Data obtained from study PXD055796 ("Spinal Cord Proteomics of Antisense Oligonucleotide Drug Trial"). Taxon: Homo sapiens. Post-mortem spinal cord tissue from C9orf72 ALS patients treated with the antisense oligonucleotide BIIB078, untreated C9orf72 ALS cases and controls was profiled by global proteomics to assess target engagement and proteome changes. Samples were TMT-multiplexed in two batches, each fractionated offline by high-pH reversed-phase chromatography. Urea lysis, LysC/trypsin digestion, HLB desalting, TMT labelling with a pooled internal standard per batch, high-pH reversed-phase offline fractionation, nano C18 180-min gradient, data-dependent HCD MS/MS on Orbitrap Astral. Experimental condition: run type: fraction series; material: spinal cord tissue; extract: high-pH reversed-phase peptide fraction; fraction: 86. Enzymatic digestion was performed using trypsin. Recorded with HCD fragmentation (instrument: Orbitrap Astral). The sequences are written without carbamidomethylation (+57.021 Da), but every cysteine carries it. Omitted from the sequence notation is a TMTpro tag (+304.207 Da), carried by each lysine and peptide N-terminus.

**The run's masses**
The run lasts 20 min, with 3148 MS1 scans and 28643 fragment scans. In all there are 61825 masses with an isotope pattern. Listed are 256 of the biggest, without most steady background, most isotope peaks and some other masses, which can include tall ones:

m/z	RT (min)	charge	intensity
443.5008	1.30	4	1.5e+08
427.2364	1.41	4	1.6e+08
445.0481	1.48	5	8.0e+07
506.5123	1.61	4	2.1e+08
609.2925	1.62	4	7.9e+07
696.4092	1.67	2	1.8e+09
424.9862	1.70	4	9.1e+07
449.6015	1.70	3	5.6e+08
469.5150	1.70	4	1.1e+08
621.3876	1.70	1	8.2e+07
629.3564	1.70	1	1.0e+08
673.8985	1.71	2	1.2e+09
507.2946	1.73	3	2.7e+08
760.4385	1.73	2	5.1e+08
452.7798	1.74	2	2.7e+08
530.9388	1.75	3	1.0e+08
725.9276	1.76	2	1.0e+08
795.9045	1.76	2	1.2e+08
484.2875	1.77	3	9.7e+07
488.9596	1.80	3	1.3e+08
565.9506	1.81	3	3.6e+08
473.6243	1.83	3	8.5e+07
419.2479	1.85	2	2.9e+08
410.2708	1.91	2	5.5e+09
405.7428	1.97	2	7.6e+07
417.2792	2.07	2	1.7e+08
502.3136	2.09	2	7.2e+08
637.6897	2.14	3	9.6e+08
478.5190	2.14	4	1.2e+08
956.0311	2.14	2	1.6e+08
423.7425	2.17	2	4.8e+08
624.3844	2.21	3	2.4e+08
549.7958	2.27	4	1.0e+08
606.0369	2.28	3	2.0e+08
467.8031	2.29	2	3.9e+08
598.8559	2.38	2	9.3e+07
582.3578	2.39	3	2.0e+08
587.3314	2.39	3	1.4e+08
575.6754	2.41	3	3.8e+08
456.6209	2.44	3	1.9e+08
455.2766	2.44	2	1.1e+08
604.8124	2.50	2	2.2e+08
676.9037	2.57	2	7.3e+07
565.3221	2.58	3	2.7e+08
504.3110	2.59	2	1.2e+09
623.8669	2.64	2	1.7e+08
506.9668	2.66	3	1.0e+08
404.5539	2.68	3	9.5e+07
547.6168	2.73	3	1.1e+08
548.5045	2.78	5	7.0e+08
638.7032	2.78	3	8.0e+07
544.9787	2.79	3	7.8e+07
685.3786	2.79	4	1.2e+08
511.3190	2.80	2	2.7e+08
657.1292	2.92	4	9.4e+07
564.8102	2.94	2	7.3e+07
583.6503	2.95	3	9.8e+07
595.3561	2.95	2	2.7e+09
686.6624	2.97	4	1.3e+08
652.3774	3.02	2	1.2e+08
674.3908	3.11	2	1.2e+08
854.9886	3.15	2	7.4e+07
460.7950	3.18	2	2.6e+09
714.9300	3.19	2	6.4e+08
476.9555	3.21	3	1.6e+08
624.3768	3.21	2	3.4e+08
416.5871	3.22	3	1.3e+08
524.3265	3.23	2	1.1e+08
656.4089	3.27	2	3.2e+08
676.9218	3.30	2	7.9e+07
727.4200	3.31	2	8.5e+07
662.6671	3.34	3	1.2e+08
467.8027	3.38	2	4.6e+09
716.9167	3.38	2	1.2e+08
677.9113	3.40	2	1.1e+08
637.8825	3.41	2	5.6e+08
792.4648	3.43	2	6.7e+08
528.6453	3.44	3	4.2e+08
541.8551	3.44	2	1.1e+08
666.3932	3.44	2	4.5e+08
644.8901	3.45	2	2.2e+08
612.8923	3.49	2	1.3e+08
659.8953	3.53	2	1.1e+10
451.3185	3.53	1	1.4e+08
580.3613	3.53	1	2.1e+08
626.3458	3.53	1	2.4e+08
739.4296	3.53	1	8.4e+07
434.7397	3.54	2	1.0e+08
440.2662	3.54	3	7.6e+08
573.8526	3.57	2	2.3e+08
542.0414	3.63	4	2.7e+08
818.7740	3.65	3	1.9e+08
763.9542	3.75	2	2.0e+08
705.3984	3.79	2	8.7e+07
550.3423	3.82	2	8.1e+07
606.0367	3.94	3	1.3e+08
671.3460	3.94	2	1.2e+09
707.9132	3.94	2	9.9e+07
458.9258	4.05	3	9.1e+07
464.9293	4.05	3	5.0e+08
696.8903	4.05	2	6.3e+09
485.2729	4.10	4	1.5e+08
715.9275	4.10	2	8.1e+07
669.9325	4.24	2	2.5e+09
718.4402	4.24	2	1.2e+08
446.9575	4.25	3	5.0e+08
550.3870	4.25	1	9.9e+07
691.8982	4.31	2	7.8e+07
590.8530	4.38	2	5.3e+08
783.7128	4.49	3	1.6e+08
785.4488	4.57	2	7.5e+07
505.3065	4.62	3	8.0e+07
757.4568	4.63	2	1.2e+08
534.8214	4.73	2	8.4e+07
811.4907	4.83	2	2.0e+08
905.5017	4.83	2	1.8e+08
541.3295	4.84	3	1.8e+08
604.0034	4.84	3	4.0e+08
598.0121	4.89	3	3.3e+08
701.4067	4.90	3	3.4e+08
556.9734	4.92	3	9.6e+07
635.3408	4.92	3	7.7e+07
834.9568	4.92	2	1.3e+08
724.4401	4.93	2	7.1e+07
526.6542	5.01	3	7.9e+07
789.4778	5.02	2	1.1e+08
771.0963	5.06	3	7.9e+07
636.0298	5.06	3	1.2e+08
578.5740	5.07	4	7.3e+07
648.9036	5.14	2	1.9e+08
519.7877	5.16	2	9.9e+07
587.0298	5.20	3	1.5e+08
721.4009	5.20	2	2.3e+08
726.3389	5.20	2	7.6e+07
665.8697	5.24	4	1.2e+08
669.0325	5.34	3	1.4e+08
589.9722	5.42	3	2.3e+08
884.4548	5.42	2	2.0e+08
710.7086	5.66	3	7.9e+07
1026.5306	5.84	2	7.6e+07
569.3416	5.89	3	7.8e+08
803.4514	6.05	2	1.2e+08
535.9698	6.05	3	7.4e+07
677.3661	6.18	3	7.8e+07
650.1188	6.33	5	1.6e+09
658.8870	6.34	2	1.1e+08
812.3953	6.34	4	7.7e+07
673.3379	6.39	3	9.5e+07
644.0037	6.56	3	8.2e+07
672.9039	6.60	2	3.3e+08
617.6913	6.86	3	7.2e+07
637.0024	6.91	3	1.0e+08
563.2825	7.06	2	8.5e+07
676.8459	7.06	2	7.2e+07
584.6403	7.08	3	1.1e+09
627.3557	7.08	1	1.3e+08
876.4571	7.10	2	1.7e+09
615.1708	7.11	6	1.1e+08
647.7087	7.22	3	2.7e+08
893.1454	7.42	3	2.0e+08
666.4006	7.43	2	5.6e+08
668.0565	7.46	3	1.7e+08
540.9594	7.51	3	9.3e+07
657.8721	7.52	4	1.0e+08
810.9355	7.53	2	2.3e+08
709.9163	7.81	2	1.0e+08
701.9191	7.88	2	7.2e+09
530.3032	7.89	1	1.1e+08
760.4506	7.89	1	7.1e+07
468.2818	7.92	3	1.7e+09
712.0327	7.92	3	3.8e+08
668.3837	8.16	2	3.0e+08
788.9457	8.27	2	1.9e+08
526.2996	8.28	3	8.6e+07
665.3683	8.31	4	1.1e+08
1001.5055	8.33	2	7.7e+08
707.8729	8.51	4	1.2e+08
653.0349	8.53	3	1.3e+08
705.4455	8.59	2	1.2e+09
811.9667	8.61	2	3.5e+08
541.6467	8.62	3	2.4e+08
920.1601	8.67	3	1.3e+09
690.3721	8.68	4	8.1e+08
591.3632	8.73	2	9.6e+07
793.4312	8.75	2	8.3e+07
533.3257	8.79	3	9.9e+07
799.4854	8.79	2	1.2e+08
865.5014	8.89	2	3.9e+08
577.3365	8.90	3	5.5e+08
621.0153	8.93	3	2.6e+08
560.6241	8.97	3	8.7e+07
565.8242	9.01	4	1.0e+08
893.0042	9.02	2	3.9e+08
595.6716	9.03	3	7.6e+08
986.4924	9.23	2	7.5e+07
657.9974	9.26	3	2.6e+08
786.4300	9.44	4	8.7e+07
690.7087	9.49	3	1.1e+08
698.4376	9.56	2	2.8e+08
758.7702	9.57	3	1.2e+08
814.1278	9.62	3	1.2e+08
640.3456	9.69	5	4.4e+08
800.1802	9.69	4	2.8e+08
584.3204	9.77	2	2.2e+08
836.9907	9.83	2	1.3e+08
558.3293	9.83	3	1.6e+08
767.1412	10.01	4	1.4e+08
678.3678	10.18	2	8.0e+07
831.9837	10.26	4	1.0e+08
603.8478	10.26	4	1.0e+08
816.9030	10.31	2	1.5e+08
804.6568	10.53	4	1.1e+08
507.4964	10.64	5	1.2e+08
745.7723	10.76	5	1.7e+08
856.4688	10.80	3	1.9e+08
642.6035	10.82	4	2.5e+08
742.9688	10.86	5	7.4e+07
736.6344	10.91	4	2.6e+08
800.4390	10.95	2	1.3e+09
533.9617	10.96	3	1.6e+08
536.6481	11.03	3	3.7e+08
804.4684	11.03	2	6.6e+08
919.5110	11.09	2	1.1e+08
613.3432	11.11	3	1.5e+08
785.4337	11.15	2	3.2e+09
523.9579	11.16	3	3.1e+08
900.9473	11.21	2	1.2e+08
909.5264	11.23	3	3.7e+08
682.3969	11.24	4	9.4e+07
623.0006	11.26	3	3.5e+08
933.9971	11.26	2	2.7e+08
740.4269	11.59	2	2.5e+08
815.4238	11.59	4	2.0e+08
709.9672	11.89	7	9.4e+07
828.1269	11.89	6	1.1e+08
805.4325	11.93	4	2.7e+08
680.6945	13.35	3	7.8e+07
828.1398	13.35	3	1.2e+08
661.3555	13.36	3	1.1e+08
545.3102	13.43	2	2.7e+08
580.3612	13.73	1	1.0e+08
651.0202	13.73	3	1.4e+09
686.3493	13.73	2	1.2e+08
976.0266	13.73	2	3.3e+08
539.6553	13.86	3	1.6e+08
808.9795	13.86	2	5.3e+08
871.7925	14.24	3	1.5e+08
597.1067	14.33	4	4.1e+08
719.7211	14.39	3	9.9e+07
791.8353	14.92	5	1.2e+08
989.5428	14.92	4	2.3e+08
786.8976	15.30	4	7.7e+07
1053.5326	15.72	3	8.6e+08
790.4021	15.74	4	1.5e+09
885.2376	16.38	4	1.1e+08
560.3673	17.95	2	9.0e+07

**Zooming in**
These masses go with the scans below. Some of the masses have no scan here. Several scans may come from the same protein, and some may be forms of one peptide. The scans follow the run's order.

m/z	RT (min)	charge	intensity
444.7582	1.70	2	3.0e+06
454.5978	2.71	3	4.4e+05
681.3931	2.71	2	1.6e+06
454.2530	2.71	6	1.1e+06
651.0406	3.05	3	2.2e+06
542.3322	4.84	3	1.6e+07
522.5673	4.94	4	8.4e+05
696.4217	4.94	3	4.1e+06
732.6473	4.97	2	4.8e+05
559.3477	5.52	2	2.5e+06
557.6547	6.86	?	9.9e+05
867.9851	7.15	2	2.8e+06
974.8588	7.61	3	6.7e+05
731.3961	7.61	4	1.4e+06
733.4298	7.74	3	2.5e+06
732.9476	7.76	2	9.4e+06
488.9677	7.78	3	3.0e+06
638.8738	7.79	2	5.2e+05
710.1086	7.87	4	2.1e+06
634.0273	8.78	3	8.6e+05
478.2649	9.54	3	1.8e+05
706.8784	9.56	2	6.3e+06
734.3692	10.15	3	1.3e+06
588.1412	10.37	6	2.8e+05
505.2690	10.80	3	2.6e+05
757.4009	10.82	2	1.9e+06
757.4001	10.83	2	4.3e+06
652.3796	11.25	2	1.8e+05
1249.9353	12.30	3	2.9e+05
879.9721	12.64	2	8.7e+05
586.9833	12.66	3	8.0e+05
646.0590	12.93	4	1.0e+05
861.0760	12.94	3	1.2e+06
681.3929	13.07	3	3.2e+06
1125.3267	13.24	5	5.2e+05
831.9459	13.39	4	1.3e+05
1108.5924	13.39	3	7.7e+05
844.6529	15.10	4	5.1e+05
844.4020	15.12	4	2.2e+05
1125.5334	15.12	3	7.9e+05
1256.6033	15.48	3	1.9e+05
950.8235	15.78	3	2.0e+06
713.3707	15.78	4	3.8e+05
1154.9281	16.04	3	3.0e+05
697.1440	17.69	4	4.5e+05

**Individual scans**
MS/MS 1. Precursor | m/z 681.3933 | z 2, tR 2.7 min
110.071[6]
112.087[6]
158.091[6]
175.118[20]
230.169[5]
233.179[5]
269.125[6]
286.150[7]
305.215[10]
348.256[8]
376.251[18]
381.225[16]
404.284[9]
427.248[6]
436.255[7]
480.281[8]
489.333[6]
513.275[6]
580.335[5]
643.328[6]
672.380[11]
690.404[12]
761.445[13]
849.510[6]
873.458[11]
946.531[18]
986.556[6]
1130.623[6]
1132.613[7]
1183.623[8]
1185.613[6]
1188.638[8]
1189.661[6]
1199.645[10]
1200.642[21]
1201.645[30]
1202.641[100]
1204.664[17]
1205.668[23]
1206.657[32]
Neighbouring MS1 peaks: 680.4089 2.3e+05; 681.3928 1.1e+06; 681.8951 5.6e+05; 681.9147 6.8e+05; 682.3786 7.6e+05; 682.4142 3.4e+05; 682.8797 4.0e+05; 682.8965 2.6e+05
Fragment annotation:
175.118	y1
672.380	y6
873.458	y8
986.556	y9
376.251	b1
489.333	b2
690.404	b4
761.445	b5
946.531	b7
158.091	y1-NH3
286.150	y2-NH3
513.275	y4-NH3
348.256	a1
112.087	immonium R-NH3
305.215	intact tag
Match: ALSNAANLQR - 0.99

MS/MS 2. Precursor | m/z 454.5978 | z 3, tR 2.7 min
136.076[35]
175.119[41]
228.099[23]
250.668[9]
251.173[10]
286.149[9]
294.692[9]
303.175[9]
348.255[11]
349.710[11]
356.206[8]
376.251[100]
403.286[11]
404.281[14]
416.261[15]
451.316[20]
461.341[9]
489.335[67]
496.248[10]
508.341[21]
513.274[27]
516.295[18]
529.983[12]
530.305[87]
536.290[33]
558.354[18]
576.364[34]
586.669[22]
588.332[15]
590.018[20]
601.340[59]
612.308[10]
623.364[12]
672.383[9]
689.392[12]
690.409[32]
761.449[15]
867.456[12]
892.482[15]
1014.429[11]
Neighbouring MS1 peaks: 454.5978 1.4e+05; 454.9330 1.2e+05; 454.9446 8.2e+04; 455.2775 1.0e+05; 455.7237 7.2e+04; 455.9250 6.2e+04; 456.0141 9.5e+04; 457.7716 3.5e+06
The same neutral mass as scan 1, at another charge and at about the same time. Shared peaks include scan 1's b1, b2, b4, b5, y1 and y6.
Fragment annotation:
175.119	y1
303.175	y2
416.261	y3
530.305	y4
601.340	y5
672.383	y6
376.251	b1
489.335	b2
576.364	b3
690.409	b4
761.449	b5
286.149	y2-NH3
513.274	y4-NH3
558.354	b3-H2O
348.255	a1
461.341	a2
Match: ALSNAANLQR - 0.99

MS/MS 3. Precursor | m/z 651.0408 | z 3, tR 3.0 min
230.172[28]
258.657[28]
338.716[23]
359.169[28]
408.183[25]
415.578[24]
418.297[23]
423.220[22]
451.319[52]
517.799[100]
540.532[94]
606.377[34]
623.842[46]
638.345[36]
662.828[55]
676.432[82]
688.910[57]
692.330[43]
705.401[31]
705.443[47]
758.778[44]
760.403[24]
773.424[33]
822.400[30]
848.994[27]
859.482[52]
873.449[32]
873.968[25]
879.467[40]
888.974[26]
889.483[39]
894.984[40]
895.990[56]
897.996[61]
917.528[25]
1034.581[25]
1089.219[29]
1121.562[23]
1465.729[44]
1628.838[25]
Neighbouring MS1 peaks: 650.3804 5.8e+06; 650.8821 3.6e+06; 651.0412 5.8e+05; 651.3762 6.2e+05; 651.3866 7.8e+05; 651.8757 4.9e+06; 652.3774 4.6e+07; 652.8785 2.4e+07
Fragment annotation:
451.319	y1
676.432	y3
338.716	y3++
1034.581	y6
517.799	y6++
623.842	y8++
773.424	y11++
606.377	b3
705.443	b4
917.528	b6
638.345	b9++
359.169	int. DSR
Match: TSLVPDSRDPQK - 0.99

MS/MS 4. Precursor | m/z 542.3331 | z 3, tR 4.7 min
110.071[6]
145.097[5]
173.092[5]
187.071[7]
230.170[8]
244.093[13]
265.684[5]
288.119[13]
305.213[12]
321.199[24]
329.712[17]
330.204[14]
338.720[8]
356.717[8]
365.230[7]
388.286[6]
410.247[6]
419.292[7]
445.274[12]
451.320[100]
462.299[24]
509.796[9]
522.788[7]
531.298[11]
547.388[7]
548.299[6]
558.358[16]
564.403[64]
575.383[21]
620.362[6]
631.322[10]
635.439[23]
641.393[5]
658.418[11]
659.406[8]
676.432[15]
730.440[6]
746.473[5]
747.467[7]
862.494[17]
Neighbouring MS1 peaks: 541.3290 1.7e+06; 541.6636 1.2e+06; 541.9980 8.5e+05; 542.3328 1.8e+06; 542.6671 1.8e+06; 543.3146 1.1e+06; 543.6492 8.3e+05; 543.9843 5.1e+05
Fragment annotation:
451.320	y1
564.403	y2
635.439	y3
462.299	b1
575.383	b2
676.432	b3
338.720	b3++
747.467	b4
862.494	b5
531.298	b7++
746.473	y4-NH3
558.358	b2-NH3
658.418	b3-H2O
659.406	b3-NH3
329.712	b3-H2O++
330.204	b3-NH3++
730.440	b4-NH3
365.230	b4-H2O++
522.788	b7-NH3++
547.388	a2
145.097	int. TA-CO
173.092	int. TA
187.071	int. AD
244.093	int. DQ
288.119	int. TAD
305.213	intact tag
Match: R(cit)ITADQALK - 0.90

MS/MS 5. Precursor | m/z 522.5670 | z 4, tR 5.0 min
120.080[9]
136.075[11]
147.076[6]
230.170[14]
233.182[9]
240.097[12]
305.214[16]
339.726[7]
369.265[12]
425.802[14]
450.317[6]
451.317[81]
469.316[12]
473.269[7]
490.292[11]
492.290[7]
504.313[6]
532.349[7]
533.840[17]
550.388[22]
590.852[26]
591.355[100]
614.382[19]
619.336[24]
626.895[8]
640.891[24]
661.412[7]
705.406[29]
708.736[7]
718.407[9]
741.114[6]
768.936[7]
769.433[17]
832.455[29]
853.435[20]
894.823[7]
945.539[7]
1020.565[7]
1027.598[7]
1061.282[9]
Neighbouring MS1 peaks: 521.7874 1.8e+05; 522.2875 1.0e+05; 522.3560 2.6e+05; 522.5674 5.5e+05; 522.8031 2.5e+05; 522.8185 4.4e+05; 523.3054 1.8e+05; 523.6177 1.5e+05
Fragment annotation:
451.317	y1
550.388	y2
339.726	y3++
619.336	y8++
369.265	b1++
425.802	b2++
469.316	b3++
533.840	b4++
591.355	b5++
640.891	b6++
705.406	b7++
769.433	b8++
661.412	y3-NH3
305.214	intact tag
Match: KLSEDVEQVK - 0.99

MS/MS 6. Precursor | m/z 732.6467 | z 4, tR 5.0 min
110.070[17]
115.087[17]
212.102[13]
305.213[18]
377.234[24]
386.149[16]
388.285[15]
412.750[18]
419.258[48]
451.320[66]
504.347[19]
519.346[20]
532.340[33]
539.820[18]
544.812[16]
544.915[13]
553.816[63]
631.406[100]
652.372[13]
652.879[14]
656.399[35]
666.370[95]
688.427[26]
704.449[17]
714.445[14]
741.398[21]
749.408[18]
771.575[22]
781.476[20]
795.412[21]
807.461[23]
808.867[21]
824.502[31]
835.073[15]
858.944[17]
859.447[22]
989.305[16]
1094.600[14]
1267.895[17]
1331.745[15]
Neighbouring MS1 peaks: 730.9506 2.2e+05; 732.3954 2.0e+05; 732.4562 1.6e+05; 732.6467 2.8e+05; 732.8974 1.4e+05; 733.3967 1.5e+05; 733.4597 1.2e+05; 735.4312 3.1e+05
Fragment annotation:
451.320	y1
519.346	b2
656.399	b3
377.234	b4++
824.502	b5
412.750	b5++
553.816	b8++
1331.745	b10
666.370	b10++
859.447	b13++
544.812	b8-H2O++
212.102	int. PN
386.149	int. QPC
110.070	immonium H
305.213	intact tag
Match: TLHPAPNAPQPCQ(deam)VSSLSERK as its M+1 isotope - 0.55 / TLHPAPNAPQPCQVSSLSERK as its M+2 isotope - 0.25 / TLHPAPNAPQ(deam)PCQVSSLSERK as its M+1 isotope - 0.05

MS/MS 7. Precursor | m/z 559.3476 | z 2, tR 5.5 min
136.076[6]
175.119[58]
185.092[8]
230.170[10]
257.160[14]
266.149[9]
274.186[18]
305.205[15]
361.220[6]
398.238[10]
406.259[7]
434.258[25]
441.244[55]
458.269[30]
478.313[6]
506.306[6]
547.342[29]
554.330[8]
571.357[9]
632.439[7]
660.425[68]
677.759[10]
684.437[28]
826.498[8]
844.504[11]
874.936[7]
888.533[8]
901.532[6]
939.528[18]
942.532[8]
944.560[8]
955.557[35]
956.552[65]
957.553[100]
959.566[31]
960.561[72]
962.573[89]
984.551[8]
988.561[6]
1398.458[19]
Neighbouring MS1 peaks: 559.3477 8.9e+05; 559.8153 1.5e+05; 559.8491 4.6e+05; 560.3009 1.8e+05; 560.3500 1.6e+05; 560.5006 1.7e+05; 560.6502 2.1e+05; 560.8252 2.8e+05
Fragment annotation:
175.119	y1
274.186	y2
361.220	y3
458.269	y4
571.357	y5
684.437	y6
434.258	b1
547.342	b2
660.425	b3
844.504	b5
257.160	y2-NH3
441.244	y4-NH3
554.330	y5-NH3
826.498	b5-H2O
406.259	a1
632.439	a3
185.092	int. PS
Match: ELLPSVR - 0.99

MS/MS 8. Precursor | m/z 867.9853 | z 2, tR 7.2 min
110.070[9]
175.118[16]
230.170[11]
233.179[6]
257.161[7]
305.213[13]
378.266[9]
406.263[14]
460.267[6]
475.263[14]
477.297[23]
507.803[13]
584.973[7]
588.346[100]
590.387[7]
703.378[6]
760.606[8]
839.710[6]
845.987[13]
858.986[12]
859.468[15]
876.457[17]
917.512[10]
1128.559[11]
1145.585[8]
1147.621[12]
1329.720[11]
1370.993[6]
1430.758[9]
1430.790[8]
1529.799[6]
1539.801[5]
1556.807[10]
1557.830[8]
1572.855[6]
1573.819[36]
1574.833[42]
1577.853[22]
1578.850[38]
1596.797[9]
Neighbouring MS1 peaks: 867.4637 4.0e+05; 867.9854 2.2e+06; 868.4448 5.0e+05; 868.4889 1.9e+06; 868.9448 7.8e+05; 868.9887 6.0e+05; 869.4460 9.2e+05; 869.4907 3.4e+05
Fragment annotation:
175.118	y1
475.263	y4
588.346	y5
703.378	y6
917.512	y8
1145.585	y10
1329.720	y12
406.263	b1
477.297	b2
590.387	b3
1147.621	b8
257.161	y2-NH3
1128.559	y10-NH3
378.266	a1
858.986	precursor-H2O++
859.468	precursor-NH3++
305.213	intact tag
Match: TALNNTLDLSNVR - 0.99

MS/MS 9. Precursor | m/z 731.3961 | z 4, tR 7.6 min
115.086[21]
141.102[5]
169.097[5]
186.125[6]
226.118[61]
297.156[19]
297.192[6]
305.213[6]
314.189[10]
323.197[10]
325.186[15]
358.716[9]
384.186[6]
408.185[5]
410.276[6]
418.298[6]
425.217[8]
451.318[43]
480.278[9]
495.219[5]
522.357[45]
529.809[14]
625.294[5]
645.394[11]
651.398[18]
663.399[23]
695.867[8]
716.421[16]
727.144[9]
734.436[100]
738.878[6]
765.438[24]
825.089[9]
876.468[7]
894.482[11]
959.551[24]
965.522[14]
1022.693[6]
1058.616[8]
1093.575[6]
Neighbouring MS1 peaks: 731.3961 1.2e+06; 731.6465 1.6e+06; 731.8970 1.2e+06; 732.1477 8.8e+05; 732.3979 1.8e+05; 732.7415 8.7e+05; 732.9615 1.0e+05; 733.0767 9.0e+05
Fragment annotation:
451.318	y1
522.357	y2
651.398	y3
765.438	y4
894.482	y5
965.522	y6
1093.575	y7
738.878	y11++
418.298	b1
663.399	b4
734.436	b5
959.551	b7
1058.616	b8
876.468	y5-H2O
645.394	b4-H2O
716.421	b5-H2O
727.144	precursor-NH3++++
141.102	int. AP-CO
169.097	int. AP
226.118	int. PQ
297.156	int. APQ
325.186	int. PQV
384.186	int. SPAQ
425.217	int. PAQQ
625.294	int. PAQQAE
305.213	intact tag
Match: LGSTAPQVLSTSSPAQQAENEAK - 0.99

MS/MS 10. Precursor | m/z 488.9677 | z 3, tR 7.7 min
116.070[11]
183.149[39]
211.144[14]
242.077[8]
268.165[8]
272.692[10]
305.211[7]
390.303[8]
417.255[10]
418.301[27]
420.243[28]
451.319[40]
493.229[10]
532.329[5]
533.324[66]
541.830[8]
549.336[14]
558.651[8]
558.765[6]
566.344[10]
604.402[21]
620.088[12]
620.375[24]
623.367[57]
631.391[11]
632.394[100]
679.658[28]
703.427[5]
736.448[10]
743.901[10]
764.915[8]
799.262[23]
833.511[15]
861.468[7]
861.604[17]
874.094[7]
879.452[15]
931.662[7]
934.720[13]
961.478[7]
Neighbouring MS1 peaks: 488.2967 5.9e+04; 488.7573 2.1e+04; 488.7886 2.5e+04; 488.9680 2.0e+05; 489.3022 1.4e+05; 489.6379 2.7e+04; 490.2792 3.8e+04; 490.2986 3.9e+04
Fragment annotation:
451.319	y1
566.344	y2
623.367	y3
736.448	y4
833.511	y5
417.255	y5++
420.243	b1
533.324	b2
632.394	b3
604.402	a3
183.149	int. PL-CO
211.144	int. PL
268.165	int. PLG
305.211	intact tag
Match: DLVPLGDK - 0.99

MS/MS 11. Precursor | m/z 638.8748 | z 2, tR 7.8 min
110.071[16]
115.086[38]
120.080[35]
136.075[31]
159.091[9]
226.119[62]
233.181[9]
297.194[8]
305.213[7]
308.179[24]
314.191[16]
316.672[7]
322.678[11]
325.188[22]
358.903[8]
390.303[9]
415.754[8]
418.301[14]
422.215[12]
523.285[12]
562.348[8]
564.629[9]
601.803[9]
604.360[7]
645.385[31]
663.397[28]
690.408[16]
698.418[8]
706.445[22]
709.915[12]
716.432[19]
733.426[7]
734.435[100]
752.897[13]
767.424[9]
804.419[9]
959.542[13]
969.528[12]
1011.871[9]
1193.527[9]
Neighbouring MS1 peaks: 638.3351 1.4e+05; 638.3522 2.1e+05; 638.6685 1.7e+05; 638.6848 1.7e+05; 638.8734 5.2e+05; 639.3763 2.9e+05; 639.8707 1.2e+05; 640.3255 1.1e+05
Compared with scan 9, the neutral mass is about 1645.82 Da lighter. Recurring here: that scan's b1, b4, b5 and b7.
Fragment annotation:
418.301	b1
562.348	b3
663.397	b4
734.435	b5
959.542	b7
645.385	b4-H2O
716.432	b5-H2O
390.303	a1
325.188	int. PQV
305.213	intact tag
Match: LGSTAPQVLS - 0.99

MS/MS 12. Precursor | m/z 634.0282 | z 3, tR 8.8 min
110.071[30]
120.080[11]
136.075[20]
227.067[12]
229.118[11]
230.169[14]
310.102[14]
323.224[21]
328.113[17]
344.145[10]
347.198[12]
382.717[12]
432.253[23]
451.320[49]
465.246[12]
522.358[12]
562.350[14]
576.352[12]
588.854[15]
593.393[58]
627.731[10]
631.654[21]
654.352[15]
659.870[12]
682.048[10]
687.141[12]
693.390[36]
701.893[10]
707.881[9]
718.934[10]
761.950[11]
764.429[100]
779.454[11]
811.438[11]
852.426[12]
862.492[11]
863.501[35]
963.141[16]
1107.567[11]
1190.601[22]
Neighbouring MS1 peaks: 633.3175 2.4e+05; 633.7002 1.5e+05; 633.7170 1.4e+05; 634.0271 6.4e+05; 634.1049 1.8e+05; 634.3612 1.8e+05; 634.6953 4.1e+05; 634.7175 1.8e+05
Fragment annotation:
451.320	y1
522.358	y2
593.393	y3
562.350	b3
693.390	b4
764.429	b5
863.501	b6
1107.567	b8
1190.601	b9-H2O
229.118	int. VE
344.145	int. VED
Match: SLGMAVEDTVAAK - 0.99

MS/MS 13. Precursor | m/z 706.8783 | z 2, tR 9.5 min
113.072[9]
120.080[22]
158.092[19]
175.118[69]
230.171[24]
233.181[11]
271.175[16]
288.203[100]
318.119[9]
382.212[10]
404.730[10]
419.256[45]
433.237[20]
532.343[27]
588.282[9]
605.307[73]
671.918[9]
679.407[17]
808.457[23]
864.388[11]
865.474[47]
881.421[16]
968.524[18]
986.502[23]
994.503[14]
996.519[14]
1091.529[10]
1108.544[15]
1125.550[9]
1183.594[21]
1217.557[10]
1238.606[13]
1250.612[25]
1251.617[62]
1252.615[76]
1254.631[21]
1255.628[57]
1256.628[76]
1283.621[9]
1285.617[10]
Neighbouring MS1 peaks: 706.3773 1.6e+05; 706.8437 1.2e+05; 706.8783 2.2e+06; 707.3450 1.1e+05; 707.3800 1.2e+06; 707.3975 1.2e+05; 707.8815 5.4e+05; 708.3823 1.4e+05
Fragment annotation: no assignments
Match: no peptide assigned

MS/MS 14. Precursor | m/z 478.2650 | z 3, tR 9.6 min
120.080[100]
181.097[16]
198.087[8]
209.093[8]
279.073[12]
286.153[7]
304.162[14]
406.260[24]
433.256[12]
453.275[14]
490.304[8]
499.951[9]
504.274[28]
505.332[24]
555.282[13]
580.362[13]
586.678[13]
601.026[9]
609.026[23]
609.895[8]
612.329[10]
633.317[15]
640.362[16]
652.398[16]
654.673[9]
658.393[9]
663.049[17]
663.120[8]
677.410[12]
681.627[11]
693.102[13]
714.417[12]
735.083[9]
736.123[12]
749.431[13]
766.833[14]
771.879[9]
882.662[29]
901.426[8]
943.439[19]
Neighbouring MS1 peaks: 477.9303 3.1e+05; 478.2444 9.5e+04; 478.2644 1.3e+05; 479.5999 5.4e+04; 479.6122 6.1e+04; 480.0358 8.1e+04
Fragment annotation:
304.162	y2
504.274	y4
633.317	y5
406.260	b1
505.332	b2
652.398	b3
286.153	y2-H2O
120.080	immonium F
Match: TVFFESLER as its M+1 isotope - 0.99

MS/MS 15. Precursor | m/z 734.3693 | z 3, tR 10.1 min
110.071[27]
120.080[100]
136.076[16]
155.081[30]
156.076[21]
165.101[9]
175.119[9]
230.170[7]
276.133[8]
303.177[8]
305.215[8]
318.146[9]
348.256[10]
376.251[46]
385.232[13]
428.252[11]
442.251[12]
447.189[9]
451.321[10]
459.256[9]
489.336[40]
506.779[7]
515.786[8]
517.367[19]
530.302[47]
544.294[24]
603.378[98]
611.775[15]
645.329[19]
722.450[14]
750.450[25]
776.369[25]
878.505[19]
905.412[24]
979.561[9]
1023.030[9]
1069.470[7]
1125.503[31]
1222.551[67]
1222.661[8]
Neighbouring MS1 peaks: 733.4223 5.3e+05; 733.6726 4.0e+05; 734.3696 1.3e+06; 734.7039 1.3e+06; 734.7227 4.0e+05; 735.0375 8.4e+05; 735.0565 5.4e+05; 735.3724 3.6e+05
Fragment annotation:
175.119	y1
303.177	y3
530.302	y5
645.329	y6
776.369	y7
905.412	y8
1125.503	y10
1222.551	y11
611.775	y11++
376.251	b1
489.336	b2
603.378	b3
750.450	b4
878.505	b5
979.561	b6
348.256	a1
722.450	a4
155.081	int. PG
276.133	int. FQ
318.146	int. PGY
447.189	int. PGYE
120.080	immonium F
136.076	immonium Y
305.215	intact tag
Match: ALNFQTPGYEMDLNAGR - 0.99

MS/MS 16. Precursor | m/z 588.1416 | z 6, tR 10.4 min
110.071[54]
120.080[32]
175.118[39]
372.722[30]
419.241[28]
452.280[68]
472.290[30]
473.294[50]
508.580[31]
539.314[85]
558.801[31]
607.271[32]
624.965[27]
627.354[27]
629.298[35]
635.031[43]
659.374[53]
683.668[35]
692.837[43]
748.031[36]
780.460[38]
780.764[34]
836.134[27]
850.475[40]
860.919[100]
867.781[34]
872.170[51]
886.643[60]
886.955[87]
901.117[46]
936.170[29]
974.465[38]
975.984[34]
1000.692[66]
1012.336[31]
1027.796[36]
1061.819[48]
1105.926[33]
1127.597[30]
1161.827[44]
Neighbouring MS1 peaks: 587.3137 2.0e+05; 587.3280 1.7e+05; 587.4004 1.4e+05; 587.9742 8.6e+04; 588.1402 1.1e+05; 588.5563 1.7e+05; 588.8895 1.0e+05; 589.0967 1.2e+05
Fragment annotation:
175.118	y1
692.837	y12++
974.465	y17++
452.280	b1
539.314	b2
780.460	b4
110.071	immonium H
120.080	immonium F
Match: FSLQGELLAPDVDLPTHLGLHHHGEEAER as its M+2 isotope - 0.60

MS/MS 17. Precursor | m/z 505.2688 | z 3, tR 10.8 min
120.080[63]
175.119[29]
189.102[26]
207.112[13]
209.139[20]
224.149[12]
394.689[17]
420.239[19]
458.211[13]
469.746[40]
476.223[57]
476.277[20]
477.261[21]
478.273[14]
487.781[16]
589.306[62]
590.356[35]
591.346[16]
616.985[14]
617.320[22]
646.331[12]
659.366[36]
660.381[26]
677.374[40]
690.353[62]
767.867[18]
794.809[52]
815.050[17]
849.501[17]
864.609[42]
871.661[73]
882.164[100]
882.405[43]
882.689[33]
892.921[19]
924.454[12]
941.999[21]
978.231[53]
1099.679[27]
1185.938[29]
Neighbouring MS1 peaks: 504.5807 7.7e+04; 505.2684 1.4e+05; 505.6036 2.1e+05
Fragment annotation:
175.119	y1
476.223	y3
589.306	y4
690.353	y5
924.454	y7
420.239	b1
477.261	b2
677.374	b4
458.211	y3-H2O
659.366	b4-H2O
120.080	immonium F
Match: N(deam)GISFTIWDR - 0.99

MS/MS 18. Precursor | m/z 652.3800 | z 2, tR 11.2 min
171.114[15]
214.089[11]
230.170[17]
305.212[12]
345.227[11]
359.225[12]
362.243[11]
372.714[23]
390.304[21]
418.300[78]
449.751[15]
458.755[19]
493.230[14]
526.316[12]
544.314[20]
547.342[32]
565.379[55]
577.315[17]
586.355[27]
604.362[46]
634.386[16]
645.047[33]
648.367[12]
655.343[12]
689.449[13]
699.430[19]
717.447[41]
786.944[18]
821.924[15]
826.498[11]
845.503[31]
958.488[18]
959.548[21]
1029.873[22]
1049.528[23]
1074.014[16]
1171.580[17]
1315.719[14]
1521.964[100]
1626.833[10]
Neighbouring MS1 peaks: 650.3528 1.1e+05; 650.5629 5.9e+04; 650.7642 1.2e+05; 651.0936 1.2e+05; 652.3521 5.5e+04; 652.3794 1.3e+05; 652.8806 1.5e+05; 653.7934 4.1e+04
Fragment annotation:
418.300	b1
547.342	b2
604.362	b3
717.447	b4
845.503	b5
959.548	b6
586.355	b3-H2O
699.430	b4-H2O
390.304	a1
689.449	a4
305.212	intact tag
Match: IEGLQNLVN - 0.99

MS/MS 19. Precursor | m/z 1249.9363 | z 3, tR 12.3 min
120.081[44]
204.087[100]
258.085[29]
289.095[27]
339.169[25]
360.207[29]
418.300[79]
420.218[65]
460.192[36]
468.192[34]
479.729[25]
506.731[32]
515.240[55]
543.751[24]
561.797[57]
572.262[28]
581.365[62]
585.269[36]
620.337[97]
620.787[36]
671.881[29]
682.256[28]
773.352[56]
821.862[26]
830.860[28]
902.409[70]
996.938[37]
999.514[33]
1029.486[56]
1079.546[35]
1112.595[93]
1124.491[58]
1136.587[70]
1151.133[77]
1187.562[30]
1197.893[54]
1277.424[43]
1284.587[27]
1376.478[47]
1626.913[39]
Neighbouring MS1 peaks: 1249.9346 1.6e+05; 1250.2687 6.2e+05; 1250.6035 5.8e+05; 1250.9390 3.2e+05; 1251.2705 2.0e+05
Fragment annotation:
420.218	y4
620.337	y6
999.514	y9
1112.595	y10
1626.913	y15
418.300	b1
581.365	b2
1029.486	b6
1187.562	b8
289.095	int. CGA
Match: IYCCGAGTAADTDMTTQLISSNLELHSLSTGR - 0.90

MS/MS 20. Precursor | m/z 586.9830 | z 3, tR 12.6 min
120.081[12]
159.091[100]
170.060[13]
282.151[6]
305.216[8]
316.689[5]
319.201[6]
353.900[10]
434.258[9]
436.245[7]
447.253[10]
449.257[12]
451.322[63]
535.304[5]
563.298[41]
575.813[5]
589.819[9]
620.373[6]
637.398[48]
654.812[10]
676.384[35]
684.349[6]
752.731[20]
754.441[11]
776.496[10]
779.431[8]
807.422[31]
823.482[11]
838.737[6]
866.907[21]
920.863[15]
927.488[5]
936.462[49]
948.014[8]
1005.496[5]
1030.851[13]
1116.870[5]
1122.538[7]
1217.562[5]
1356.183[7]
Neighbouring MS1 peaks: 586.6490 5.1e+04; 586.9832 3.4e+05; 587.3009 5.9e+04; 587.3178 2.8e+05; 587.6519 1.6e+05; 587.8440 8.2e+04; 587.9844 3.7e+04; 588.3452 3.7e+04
Fragment annotation:
451.322	y1
637.398	y2
319.201	y2++
823.482	y3
434.258	b1
563.298	b2
676.384	b3
807.422	b4
936.462	b5
1122.538	b6
620.373	y2-NH3
589.819	y6-H2O++
535.304	a2
779.431	a4
159.091	immonium W
305.216	intact tag
Match: EELMEWWK - 0.99

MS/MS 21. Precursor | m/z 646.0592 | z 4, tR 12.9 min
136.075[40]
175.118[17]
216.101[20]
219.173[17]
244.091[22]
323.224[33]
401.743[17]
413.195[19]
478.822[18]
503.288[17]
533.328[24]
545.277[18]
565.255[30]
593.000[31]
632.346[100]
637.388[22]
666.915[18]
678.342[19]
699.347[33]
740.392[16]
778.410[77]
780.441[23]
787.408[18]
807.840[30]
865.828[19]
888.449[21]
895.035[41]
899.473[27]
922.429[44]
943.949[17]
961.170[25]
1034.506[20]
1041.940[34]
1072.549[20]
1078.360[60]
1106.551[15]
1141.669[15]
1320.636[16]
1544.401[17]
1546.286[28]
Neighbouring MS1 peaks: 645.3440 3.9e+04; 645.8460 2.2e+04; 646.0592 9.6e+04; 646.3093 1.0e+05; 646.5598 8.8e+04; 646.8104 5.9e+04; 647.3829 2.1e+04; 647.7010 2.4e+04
Fragment annotation:
175.118	y1
565.255	y4
678.342	y5
1034.506	y8
1320.636	y11
699.347	b3
136.075	immonium Y
Match: YCAYNIGDQSAINELMQMR - 0.90

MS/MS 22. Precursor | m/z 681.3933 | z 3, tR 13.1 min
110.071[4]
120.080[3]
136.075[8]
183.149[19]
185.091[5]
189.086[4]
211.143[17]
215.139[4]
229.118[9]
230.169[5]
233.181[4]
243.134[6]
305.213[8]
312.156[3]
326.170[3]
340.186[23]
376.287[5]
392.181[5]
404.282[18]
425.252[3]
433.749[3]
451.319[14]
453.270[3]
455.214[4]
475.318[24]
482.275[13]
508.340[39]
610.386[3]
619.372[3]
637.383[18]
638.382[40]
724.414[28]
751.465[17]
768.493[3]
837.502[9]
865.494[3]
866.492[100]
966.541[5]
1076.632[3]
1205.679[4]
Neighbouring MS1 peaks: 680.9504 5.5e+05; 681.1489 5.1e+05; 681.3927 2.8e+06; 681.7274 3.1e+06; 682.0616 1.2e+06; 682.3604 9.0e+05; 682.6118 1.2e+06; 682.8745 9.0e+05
Fragment annotation:
451.319	y1
508.340	y2
637.383	y3
724.414	y4
837.502	y5
966.541	y6
404.282	b1
475.318	b2
638.382	b3
751.465	b4
866.492	b5
1076.632	b7
1205.679	b8
619.372	y3-H2O
376.287	a1
610.386	a3
183.149	int. PL-CO
211.143	int. PL
215.139	int. LE-CO
229.118	int. LD
243.134	int. LE
326.170	int. LDP
340.186	int. PLE
392.181	int. YLD
453.270	int. PLEL
455.214	int. DPLE
136.075	immonium Y
305.213	intact tag
Match: VAYLDPLELSEGK - 0.99

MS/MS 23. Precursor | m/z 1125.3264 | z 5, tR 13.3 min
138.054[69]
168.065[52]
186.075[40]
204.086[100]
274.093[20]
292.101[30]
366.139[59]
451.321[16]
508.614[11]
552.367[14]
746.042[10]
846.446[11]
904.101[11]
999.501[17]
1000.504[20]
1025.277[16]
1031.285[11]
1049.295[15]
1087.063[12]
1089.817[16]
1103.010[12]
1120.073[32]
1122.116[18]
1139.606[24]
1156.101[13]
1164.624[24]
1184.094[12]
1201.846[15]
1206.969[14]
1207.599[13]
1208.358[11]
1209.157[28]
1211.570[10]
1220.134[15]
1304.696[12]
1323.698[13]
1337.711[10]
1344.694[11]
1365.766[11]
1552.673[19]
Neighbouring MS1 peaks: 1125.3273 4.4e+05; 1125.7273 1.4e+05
Fragment annotation: no assignments
Match: no reliable match

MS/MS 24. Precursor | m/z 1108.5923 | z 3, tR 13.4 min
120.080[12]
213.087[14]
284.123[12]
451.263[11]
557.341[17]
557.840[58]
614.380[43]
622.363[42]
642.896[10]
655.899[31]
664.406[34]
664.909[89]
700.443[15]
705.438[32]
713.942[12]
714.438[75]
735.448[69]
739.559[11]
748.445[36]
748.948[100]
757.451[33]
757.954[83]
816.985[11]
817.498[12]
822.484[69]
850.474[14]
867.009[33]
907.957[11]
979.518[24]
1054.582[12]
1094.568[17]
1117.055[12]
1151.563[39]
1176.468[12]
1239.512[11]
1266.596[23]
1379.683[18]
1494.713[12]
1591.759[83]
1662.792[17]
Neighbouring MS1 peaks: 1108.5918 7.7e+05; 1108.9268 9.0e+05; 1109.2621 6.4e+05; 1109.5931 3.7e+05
Fragment annotation:
622.363	y6
735.448	y7
850.474	y8
979.518	y9
1151.563	y11
1266.596	y12
1379.683	y13
1494.713	y14
1591.759	y15
1662.792	y16
557.840	b4++
614.380	b5++
664.909	b6++
714.438	b7++
757.954	b8++
867.009	b10++
451.263	y4-NH3
655.899	b6-H2O++
705.438	b7-H2O++
748.948	b8-H2O++
822.484	b9-H2O++
213.087	int. PD
284.123	int. APD
120.080	immonium F
Match: KYVDLTVSFAPDIDGDEDLPGPPVR - 0.99

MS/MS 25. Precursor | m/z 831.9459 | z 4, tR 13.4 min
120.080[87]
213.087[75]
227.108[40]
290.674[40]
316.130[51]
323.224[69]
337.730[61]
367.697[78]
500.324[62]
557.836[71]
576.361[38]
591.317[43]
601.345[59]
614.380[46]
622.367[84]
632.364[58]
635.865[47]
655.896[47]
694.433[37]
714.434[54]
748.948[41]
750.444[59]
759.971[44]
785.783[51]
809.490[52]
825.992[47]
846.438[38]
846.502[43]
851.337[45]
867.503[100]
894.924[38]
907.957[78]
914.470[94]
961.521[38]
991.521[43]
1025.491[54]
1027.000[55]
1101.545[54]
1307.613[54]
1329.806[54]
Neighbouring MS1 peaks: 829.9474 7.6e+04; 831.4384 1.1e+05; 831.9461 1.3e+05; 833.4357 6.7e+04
Fragment annotation:
622.367	y6
500.324	b3++
557.836	b4++
614.380	b5++
714.434	b7++
655.896	b6-H2O++
748.948	b8-H2O++
120.080	immonium F
Match: KYVDLTVSFAPDIDGDEDLPGPPVR as its M+1 isotope - 0.60

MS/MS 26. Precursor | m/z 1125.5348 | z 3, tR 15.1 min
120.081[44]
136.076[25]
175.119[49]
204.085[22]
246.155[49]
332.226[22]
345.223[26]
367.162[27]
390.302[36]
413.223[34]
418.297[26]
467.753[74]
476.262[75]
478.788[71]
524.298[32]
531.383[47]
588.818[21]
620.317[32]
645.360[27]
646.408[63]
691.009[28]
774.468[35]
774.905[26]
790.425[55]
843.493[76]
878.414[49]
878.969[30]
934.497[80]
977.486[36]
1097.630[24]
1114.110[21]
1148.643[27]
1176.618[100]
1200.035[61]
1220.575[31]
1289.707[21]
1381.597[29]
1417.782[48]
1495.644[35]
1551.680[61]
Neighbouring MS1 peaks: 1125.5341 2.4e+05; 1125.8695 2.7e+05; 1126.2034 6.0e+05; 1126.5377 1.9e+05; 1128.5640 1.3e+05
Fragment annotation:
175.119	y1
246.155	y2
345.223	y3
476.262	y4
878.414	y7
977.486	y8
1220.575	y10
1551.680	y13
418.297	b1
531.383	b2
646.408	b3
774.468	b4
934.497	b5
1176.618	b7
1289.707	b8
1417.782	b9
390.302	a1
120.081	immonium F
Match: ILDQCLELQMFQGNCDQVESWMVAR - 0.99

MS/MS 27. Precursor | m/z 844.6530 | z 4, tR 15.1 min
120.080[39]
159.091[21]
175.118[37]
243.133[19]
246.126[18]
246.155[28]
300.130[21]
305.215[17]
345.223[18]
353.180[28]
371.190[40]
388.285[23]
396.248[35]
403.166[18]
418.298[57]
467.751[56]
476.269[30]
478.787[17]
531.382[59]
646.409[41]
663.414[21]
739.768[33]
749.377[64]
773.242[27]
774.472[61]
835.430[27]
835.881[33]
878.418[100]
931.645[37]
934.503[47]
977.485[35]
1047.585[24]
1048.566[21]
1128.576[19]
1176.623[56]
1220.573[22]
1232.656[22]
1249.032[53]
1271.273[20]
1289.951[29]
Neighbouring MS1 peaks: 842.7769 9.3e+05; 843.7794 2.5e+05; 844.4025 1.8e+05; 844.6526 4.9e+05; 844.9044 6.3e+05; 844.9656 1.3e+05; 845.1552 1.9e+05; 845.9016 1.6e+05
Fragment annotation:
175.118	y1
246.155	y2
345.223	y3
476.269	y4
749.377	y6
878.418	y7
977.485	y8
1220.573	y10
418.298	b1
531.382	b2
646.409	b3
774.472	b4
934.503	b5
1047.585	b6
1176.623	b7
243.133	int. LE
300.130	int. QGN
353.180	int. ELQ-H2O
371.190	int. ELQ
403.166	int. CLE
120.080	immonium F
159.091	immonium W
305.215	intact tag
Match: ILDQCLELQMFQGNCDQVESWMVAR as its M+1 isotope - 0.98

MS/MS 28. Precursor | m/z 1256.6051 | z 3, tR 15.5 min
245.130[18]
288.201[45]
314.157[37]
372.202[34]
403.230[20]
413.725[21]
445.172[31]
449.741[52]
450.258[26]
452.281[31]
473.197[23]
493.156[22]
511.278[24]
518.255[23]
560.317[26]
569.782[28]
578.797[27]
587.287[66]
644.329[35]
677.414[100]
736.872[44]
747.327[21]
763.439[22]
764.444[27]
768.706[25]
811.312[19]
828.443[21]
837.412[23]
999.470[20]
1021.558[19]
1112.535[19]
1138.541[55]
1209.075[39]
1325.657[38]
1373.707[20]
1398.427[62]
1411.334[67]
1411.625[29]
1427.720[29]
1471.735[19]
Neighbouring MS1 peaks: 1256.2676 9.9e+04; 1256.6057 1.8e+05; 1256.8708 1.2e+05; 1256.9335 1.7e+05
Fragment annotation:
288.201	y2
403.230	y3
518.255	y4
999.470	y8
1112.535	y9
452.281	b1
1471.735	b10
Match: FYQTAEELNASTLMNYCAEIIASHWDDLR as its M+2 isotope - 0.85

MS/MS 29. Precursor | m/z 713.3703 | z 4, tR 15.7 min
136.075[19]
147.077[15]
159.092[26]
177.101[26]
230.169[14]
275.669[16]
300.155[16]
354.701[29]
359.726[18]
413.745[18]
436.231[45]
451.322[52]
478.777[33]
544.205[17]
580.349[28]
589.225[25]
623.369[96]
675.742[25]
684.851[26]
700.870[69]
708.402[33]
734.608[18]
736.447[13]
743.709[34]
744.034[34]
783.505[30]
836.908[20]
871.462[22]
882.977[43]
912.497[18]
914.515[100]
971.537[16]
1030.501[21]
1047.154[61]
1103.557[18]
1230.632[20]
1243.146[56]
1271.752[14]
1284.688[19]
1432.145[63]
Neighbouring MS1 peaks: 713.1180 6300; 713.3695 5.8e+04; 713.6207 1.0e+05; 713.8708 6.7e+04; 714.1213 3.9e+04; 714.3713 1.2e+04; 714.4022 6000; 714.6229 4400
Fragment annotation:
451.322	y1
623.369	y3
736.447	y4
580.349	b2
708.402	b3
871.462	b4
359.726	y4-H2O++
300.155	int. ADI
136.075	immonium Y
159.092	immonium W
Match: FQQYVQECADILEWIGDK - 0.90

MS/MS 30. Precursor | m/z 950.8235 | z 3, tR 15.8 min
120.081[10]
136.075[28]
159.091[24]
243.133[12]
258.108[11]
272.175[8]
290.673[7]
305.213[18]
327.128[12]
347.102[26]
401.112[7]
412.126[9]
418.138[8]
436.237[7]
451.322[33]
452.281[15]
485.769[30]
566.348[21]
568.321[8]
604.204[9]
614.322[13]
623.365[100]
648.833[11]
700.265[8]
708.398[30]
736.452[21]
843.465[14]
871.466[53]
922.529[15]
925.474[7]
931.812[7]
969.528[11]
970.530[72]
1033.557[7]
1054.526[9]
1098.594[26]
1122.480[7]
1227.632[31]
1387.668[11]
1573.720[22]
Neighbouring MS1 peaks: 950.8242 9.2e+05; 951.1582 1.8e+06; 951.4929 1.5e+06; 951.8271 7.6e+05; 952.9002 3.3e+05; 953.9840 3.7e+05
The same neutral mass as scan 29, in a different charge state and at about the same time. The peaks in common include that scan's b3, b4, y1, y3 and y4.
Fragment annotation:
451.322	y1
566.348	y2
623.365	y3
736.452	y4
922.529	y5
452.281	b1
708.398	b3
871.466	b4
970.530	b5
1098.594	b6
1227.632	b7
1387.668	b8
1573.720	b10
1033.557	y6-H2O
843.465	a4
243.133	int. LE
258.108	int. QE
347.102	int. CAD
418.138	int. QEC
120.081	immonium F
136.075	immonium Y
159.091	immonium W
305.213	intact tag
Match: FQQYVQECADILEWIGDK - 0.99

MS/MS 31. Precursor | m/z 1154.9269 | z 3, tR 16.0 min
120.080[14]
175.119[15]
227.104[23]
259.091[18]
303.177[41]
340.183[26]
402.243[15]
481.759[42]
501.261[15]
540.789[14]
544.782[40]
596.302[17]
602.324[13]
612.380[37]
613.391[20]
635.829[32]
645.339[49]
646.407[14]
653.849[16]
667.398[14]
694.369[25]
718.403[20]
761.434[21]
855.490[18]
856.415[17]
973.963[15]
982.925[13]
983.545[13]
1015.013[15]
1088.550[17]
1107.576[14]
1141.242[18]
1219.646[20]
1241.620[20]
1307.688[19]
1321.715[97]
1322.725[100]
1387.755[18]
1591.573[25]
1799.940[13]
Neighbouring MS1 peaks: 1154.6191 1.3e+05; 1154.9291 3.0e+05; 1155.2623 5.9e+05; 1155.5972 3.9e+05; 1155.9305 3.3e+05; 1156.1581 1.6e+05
Fragment annotation:
175.119	y1
303.177	y2
402.243	y3
612.380	y5
1321.715	y11
1799.940	y15
646.407	b3
761.434	b4
1219.646	b9
1088.550	b8-H2O
340.183	int. LPE
596.302	int. PELQQ
120.080	immonium F
1322.725	y11 M+1
Match: LDLDNSGSLSVEEFMSLPELQQNPLVQR - 0.90

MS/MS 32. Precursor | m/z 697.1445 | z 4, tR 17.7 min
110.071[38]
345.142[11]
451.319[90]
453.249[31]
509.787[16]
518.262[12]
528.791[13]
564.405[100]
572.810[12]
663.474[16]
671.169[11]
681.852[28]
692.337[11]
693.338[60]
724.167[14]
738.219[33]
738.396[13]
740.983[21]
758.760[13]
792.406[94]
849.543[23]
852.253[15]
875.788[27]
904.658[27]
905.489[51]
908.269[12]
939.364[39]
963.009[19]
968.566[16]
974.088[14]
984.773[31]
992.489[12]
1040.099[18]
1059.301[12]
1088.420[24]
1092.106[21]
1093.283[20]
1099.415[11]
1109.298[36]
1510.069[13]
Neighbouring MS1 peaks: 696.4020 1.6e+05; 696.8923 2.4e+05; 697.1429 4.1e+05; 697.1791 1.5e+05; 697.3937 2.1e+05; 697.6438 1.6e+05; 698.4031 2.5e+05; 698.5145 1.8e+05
Fragment annotation:
451.319	y1
564.405	y2
663.474	y3
849.543	y5
693.338	b4
792.406	b5
905.489	b6
345.142	int. SGAE
Match: ESGDVLLSGAEIFAELGEVIK as its M+1 isotope - 0.90

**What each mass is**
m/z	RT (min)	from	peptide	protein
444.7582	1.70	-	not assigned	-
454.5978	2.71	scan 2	ALSNAANLQR	SPTA1
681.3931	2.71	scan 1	ALSNAANLQR	SPTA1
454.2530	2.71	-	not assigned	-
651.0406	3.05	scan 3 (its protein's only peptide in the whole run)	TSLVPDSRDPQK	AGFG2 (rests on one peptide)
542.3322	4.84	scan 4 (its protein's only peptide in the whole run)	R(cit)ITADQALK	CAMK2G (rests on one peptide)
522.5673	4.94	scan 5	KLSEDVEQVK	STX1B
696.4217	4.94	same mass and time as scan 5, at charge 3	KLSEDVEQVK	STX1B
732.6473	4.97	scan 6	TLHPAPNAPQPCQ(deam)VSSLSERK as its M+1 isotope (uncertain)	PLCD3
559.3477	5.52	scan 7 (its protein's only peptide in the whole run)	ELLPSVR	AIFM2 (rests on one peptide)
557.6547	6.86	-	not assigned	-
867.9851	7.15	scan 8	TALNNTLDLSNVR	WASHC5
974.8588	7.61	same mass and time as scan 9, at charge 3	LGSTAPQVLSTSSPAQQAENEAK	NSFL1C
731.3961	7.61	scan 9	LGSTAPQVLSTSSPAQQAENEAK	NSFL1C
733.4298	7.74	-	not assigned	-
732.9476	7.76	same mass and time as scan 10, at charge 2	DLVPLGDK	SPTA1
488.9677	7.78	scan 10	DLVPLGDK	SPTA1
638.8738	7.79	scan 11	LGSTAPQVLS	NSFL1C
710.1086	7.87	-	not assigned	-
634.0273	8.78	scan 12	SLGMAVEDTVAAK	CRYM
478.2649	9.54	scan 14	TVFFESLER as its M+1 isotope	UBA6
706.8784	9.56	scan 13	not assigned	-
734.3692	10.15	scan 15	ALNFQTPGYEMDLNAGR	PLCD3
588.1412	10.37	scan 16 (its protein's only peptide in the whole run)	FSLQGELLAPDVDLPTHLGLHHHGEEAER as its M+2 isotope (uncertain)	RPAP1, if the peptide is right (rests on one peptide)
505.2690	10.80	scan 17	N(deam)GISFTIWDR	UBA6
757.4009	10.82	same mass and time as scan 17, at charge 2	N(deam)GISFTIWDR	UBA6
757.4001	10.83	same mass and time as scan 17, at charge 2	N(deam)GISFTIWDR	UBA6
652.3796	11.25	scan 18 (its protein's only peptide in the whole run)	IEGLQNLVN	PPP1R7 (rests on one peptide)
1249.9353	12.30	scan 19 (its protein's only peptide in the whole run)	IYCCGAGTAADTDMTTQLISSNLELHSLSTGR	PSMB7 (rests on one peptide)
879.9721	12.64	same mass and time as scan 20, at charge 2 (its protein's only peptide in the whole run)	EELMEWWK	CPE (rests on one peptide)
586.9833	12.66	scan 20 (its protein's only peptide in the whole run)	EELMEWWK	CPE (rests on one peptide)
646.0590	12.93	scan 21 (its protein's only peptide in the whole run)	YCAYNIGDQSAINELMQMR	SRP68 (rests on one peptide)
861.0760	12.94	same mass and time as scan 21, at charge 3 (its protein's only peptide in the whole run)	YCAYNIGDQSAINELMQMR	SRP68 (rests on one peptide)
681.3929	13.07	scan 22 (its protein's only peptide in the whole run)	VAYLDPLELSEGK	BCAM (rests on one peptide)
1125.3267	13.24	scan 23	not assigned	-
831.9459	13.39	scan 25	KYVDLTVSFAPDIDGDEDLPGPPVR as its M+1 isotope (uncertain)	UBA6, if the peptide is right
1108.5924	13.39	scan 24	KYVDLTVSFAPDIDGDEDLPGPPVR	UBA6
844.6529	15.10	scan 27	ILDQCLELQMFQGNCDQVESWMVAR as its M+1 isotope	SPTA1
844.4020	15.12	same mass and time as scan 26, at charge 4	ILDQCLELQMFQGNCDQVESWMVAR	SPTA1
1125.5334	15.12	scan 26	ILDQCLELQMFQGNCDQVESWMVAR	SPTA1
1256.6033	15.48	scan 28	FYQTAEELNASTLMNYCAEIIASHWDDLR as its M+2 isotope	ANKFY1
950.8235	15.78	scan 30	FQQYVQECADILEWIGDK	SPTA1
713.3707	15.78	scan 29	FQQYVQECADILEWIGDK	SPTA1
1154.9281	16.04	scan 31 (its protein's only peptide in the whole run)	LDLDNSGSLSVEEFMSLPELQQNPLVQR	PPP3R1 (rests on one peptide)
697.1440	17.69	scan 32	ESGDVLLSGAEIFAELGEVIK as its M+1 isotope	CRYM

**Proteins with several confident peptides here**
- Scans 1, 2, 10, 26, 27, 29 and 30: 4 peptides of Spectrin alpha chain, erythrocytic 1 (SPTA1, P02549). These scans cover residues 160-177, 259-268, 1231-1238 and 1390-1414 of its 2419 residues.
- Scans 6 and 15: 2 peptides of 1-phosphatidylinositol 4,5-bisphosphate phosphodiesterase delta-3 (PLCD3, Q8N3E9). These scans cover residues 542-562 and 611-627 of its 789 residues.
- Scans 9 and 11: 2 peptides of NSFL1 cofactor p47 (NSFL1C, Q9UNZ2). These scans cover residues 260-282 of its 370 residues.
- Scans 12 and 32: 2 peptides of Ketimine reductase mu-crystallin (CRYM, Q14894). These scans cover residues 257-277 and 292-304 of its 314 residues.
- Scans 14, 17 and 24: 3 peptides of Ubiquitin-like modifier-activating enzyme 6 (UBA6, A0AVT1). These scans cover residues 296-304, 948-957 and 1020-1044 of its 1052 residues. Scan 25 may belong here too.